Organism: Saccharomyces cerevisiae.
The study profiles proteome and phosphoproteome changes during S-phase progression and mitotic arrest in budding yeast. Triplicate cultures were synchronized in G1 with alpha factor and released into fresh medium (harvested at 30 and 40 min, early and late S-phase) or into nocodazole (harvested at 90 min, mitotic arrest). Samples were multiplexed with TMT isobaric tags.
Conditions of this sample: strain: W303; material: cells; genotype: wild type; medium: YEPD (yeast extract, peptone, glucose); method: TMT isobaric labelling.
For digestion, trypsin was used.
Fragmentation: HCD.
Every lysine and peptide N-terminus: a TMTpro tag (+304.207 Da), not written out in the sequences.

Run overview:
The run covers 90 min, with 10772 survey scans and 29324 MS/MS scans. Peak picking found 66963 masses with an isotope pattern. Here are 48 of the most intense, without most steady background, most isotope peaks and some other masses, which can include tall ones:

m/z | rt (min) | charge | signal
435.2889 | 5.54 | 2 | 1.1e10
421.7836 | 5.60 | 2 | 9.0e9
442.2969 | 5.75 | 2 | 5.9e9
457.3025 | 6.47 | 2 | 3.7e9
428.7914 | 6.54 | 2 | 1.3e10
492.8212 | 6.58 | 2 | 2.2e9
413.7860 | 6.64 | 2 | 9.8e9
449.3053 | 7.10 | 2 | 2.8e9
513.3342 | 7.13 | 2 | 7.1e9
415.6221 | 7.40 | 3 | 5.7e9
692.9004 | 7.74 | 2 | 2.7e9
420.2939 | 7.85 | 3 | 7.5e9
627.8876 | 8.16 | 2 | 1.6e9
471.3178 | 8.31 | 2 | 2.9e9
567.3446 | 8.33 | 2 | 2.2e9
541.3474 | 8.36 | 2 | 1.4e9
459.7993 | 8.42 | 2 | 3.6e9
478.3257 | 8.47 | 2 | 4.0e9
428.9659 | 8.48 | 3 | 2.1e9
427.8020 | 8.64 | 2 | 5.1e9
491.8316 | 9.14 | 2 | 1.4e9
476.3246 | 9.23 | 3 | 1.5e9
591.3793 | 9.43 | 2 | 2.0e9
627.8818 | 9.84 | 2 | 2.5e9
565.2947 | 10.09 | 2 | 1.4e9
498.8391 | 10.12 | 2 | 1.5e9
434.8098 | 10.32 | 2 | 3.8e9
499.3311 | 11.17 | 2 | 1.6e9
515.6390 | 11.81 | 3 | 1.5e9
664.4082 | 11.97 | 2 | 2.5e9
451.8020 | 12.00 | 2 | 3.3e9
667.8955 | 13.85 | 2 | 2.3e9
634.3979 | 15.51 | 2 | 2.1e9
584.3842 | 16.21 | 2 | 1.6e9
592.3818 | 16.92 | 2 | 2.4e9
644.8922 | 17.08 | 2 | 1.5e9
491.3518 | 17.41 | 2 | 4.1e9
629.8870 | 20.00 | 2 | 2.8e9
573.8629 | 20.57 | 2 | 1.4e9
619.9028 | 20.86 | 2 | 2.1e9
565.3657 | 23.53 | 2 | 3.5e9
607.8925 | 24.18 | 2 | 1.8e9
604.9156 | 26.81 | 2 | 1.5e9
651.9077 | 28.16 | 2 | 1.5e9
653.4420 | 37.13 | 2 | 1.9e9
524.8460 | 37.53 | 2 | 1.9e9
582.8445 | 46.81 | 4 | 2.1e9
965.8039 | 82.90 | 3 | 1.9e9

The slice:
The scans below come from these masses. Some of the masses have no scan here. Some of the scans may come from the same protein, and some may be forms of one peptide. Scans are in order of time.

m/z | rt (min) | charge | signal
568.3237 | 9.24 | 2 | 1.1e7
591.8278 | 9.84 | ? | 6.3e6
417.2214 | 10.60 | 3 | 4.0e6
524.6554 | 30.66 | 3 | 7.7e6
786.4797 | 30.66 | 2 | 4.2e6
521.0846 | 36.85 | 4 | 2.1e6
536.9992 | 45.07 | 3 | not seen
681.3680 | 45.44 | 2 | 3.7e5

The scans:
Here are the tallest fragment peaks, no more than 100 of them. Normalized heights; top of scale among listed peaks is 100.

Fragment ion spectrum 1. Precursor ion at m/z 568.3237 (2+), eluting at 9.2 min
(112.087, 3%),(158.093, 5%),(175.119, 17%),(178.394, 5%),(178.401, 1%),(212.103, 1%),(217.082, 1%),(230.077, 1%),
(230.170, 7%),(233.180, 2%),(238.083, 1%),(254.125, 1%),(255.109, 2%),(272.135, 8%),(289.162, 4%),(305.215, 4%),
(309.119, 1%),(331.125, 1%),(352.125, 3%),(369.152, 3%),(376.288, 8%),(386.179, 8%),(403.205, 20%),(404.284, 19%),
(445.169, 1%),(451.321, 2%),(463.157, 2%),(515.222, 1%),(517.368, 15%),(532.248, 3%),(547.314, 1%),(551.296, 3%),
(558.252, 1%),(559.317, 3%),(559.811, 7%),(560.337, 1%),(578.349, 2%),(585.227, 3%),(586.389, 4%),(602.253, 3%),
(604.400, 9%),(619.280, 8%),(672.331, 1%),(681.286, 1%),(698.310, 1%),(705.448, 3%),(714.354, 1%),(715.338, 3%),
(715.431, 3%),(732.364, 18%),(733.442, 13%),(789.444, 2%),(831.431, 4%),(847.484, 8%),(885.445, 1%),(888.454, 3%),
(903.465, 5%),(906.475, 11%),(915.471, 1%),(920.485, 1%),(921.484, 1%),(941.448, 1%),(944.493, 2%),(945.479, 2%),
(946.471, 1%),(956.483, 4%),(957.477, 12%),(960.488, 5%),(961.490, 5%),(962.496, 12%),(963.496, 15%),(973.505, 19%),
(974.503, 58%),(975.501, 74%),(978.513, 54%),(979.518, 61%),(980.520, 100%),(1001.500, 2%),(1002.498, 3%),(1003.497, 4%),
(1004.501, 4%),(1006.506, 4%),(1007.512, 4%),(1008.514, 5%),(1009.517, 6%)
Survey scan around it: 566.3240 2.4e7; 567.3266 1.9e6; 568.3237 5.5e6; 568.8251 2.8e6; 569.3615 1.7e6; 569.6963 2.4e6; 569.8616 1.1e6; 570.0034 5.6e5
Peptide call: VLSENNR
Confidence: almost certain, 99%
Other contenders: -
Fragment annotation:
- immonium R-NH3, 112.087
- y1-NH3, 158.093
- y1, 175.119
- y2-NH3, 272.135
- y2, 289.162
- intact tag, 305.215
- int. SEN, 331.125
- a1, 376.288
- y3-NH3, 386.179
- y3, 403.205
- b1, 404.284
- int. SENN, 445.169
- y4-NH3, 515.222
- b2, 517.368
- y4, 532.248
- prec-H2O^2, 559.317
- prec-NH3^2, 559.811
- b3-H2O, 586.389
- y5-NH3, 602.253
- b3, 604.400
- y5, 619.280
- a4, 705.448
- y6-H2O, 714.354
- y6-NH3, 715.338
- b4-H2O, 715.431
- y6, 732.364
- b4, 733.442
- b5, 847.484
- b6-NH3, 944.493

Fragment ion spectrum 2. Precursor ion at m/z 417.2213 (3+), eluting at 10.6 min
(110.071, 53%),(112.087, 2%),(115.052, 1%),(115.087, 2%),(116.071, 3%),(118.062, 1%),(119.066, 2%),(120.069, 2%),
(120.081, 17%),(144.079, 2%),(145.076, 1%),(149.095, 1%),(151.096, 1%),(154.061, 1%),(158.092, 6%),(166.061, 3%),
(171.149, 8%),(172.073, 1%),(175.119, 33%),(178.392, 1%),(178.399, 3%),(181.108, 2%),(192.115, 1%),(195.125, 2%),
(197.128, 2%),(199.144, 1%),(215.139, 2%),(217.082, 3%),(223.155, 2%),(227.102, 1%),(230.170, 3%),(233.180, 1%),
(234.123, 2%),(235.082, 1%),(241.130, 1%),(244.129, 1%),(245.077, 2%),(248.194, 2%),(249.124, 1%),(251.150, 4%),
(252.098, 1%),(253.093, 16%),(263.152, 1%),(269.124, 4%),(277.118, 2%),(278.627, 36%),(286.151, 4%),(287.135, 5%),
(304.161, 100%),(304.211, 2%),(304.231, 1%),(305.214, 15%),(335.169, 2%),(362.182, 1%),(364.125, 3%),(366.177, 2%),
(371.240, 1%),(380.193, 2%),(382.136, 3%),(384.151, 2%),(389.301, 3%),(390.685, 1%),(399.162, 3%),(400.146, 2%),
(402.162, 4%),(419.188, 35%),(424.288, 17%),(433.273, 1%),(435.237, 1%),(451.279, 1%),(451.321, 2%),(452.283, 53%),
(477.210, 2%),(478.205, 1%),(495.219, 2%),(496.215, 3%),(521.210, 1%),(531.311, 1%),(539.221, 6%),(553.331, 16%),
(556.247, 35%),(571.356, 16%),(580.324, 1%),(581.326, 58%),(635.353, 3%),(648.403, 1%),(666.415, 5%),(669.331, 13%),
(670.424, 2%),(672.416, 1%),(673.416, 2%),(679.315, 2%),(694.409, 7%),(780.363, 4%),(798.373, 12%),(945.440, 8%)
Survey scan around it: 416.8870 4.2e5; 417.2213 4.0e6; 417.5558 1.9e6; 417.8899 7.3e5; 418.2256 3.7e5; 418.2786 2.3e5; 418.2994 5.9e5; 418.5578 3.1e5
Peptide call: FEIHDER
Confidence: almost certain, 99%
Other contenders: -
Fragment annotation:
- immonium H, 110.071
- immonium R-NH3, 112.087
- immonium F, 120.081
- y1-NH3, 158.092
- y1, 175.119
- int. DE-CO, 217.082
- int. IH-CO, 223.155
- int. DE, 245.077
- int. IH, 251.150
- int. HD, 253.093
- y4^2, 278.627
- y2-H2O, 286.151
- y2-NH3, 287.135
- y2, 304.161
- intact tag, 305.214
- y5^2, 335.169
- int. EIH-H2O, 362.182
- int. HDE-H2O, 364.125
- int. IHD, 366.177
- int. EIH, 380.193
- int. HDE, 382.136
- y6-H2O^2, 390.685
- y3-NH3, 402.162
- y3, 419.188
- a1, 424.288
- b1, 452.283
- int. EIHD, 495.219
- y4-NH3, 539.221
- a2, 553.331
- y4, 556.247
- b2, 581.326
- a3, 666.415
- y5, 669.331
- b3, 694.409
- y6-H2O, 780.363
- y6, 798.373

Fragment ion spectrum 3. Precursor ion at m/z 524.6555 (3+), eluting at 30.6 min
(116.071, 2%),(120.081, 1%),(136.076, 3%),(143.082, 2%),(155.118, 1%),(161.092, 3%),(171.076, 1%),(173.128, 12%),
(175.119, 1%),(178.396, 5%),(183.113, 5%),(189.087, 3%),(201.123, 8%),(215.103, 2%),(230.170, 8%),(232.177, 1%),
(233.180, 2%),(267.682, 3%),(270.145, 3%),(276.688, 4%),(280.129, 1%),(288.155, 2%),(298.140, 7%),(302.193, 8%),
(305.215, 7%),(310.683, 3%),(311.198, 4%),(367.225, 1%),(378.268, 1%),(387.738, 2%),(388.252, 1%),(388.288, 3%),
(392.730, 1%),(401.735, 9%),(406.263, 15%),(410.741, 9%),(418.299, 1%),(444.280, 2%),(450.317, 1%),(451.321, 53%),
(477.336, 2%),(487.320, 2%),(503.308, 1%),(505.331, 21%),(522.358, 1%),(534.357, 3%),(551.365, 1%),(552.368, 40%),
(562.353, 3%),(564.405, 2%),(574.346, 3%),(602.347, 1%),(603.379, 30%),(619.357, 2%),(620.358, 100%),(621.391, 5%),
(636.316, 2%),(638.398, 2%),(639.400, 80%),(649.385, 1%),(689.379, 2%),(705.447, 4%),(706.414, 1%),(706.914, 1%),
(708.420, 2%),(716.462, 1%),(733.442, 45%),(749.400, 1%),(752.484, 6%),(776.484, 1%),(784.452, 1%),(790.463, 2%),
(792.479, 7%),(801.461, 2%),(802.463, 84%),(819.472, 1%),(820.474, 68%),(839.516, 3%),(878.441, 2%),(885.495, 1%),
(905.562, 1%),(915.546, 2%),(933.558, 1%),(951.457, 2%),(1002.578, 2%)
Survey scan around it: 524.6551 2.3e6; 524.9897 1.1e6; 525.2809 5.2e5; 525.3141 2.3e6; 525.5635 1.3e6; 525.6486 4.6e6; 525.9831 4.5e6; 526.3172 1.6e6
Peptide call: TVDLSISTK
Confidence: almost certain, 99%
Other contenders: -
Fragment annotation:
- int. ST-CO, 161.092
- int. ST-H2O, 171.076
- int. LS-CO, 173.128
- int. LS-H2O, 183.113
- int. ST, 189.087
- int. LS, 201.123
- int. VD, 215.103
- y2-H2O^2, 267.682
- int. SIS-H2O, 270.145
- y2^2, 276.688
- int. SIS, 288.155
- intact tag, 305.215
- y3-H2O^2, 311.198
- a1, 378.268
- b1, 406.263
- y1, 451.321
- a2, 477.336
- b2-H2O, 487.320
- b2, 505.331
- y2-H2O, 534.357
- y2, 552.368
- b3-H2O, 602.347
- b3, 620.358
- y3-H2O, 621.391
- y3, 639.400
- a4, 705.447
- b4, 733.442
- y4, 752.484
- a5, 792.479
- b5-H2O, 802.463
- b5, 820.474
- y5, 839.516
- a6, 905.562
- b6-H2O, 915.546
- b6, 933.558
- b7-H2O, 1002.578

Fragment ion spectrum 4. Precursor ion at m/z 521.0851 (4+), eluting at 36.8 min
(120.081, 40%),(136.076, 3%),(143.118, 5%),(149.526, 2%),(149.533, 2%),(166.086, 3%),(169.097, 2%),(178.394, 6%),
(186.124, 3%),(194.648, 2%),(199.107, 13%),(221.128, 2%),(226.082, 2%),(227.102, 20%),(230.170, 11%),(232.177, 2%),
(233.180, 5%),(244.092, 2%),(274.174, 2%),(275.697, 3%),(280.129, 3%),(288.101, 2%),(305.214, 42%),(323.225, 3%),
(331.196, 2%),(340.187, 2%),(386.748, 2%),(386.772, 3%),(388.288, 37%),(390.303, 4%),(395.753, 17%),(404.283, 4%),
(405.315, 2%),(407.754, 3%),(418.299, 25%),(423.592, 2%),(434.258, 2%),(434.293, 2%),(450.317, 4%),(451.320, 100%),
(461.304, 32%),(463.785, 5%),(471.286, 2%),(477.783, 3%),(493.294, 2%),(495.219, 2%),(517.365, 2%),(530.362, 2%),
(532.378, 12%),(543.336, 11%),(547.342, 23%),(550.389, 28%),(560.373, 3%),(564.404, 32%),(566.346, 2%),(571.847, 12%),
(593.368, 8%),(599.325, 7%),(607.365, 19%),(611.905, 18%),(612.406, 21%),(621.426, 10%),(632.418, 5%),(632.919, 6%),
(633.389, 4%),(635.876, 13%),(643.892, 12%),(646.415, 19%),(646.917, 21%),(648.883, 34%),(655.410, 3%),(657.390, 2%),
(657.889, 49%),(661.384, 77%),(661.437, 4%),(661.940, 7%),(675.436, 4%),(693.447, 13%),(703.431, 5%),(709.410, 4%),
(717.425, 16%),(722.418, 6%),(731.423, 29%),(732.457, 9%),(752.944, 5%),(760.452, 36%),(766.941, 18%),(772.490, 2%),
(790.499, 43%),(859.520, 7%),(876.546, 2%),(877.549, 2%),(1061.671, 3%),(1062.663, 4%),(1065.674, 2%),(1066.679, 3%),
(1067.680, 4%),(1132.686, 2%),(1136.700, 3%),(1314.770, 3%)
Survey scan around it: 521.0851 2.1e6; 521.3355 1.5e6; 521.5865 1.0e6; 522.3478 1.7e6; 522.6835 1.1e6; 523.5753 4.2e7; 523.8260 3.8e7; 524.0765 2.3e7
Peptide call: LENVVKPEIK
Confidence: almost certain, 99%
Other contenders: -
Fragment annotation:
- intact tag, 305.214
- int. PEI, 340.187
- y4-H2O^2, 386.748
- a1, 390.303
- y4^2, 395.753
- b1, 418.299
- y1-NH3, 434.293
- y1, 451.320
- b2, 547.342
- y2, 564.404
- y5^2, 611.905
- y5^2 13C, 612.406
- a3, 633.389
- b6^2, 646.415
- b6^2 13C, 646.917
- b3, 661.384
- y6^2, 661.437
- y3-H2O, 675.436
- y3, 693.447
- a4, 732.457
- b4, 760.452
- y4-H2O, 772.490
- y4, 790.499
- b5, 859.520

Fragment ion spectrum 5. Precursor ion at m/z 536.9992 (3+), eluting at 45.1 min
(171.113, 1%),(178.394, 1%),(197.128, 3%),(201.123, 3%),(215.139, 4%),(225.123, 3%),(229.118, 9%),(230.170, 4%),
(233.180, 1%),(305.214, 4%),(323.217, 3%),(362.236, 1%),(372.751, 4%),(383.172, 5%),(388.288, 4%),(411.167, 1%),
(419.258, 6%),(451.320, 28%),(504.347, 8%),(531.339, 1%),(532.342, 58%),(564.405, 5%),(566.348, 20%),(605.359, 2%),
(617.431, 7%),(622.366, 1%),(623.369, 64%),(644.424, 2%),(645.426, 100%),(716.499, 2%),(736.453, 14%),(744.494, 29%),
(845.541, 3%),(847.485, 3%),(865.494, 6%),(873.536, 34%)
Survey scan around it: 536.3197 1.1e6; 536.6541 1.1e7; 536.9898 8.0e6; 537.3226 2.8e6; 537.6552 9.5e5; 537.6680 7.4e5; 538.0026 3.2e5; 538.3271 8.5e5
Peptide call: GGLIVELGDK
Confidence: almost certain, 99%
Other contenders: -
Fragment annotation:
- int. GL, 171.113
- int. VE-CO, 201.123
- int. VE, 229.118
- intact tag, 305.214
- b1, 362.236
- b2, 419.258
- y1, 451.320
- a3, 504.347
- b3, 532.342
- y2, 566.348
- y3-H2O, 605.359
- a4, 617.431
- y3, 623.369
- b4, 645.426
- a5, 716.499
- y4, 736.453
- b5, 744.494
- a6, 845.541
- y5-H2O, 847.485
- y5, 865.494
- b6, 873.536

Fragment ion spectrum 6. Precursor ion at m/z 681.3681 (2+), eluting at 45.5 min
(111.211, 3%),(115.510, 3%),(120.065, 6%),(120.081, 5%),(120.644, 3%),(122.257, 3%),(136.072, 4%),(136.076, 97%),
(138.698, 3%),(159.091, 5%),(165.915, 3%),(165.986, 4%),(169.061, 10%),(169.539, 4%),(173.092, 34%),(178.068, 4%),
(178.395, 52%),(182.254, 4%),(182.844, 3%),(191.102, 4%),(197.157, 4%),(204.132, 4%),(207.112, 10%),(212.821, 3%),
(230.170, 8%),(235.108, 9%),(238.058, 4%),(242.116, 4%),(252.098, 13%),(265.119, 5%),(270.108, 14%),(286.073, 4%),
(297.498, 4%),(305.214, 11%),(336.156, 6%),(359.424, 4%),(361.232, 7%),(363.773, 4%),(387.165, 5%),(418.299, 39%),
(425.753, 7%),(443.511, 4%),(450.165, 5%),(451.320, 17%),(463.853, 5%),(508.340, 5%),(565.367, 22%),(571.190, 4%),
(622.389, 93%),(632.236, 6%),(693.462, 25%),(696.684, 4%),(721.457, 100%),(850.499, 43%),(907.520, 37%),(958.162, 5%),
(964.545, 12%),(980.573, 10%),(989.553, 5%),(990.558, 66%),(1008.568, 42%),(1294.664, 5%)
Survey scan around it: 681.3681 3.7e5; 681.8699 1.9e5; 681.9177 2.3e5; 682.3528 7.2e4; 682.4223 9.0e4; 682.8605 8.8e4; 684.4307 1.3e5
Peptide call: LFGVEGTYAT
Confidence: almost certain, 99%
Other contenders: -
Fragment annotation:
- y1, 120.065
- immonium F, 120.081
- immonium Y, 136.076
- y2-H2O, 173.092
- y2, 191.102
- int. YA-CO, 207.112
- int. YA, 235.108
- int. TY, 265.119
- intact tag, 305.214
- y3-H2O, 336.156
- b1, 418.299
- b2, 565.367
- b3, 622.389
- a4, 693.462
- b4, 721.457
- b5, 850.499
- b6, 907.520
- a7, 980.573
- b7-H2O, 990.558
- b7, 1008.568

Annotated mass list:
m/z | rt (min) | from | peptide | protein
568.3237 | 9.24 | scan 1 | VLSENNR | ATP5
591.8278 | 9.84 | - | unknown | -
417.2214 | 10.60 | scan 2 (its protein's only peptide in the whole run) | FEIHDER | OPY2 (rests on one peptide)
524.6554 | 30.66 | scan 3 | TVDLSISTK | ATP5
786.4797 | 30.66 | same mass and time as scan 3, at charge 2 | TVDLSISTK | ATP5
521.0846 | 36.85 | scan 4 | LENVVKPEIK | ATP5
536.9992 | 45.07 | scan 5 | GGLIVELGDK | ATP5
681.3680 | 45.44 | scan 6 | LFGVEGTYAT | ATP5

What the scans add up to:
- Scans 1, 3, 4, 5 and 6: 5 peptides of ATP synthase subunit 5, mitochondrial (ATP5, P09457). These scans cover residues 29-38, 108-114 and 172-200 of its 212 residues.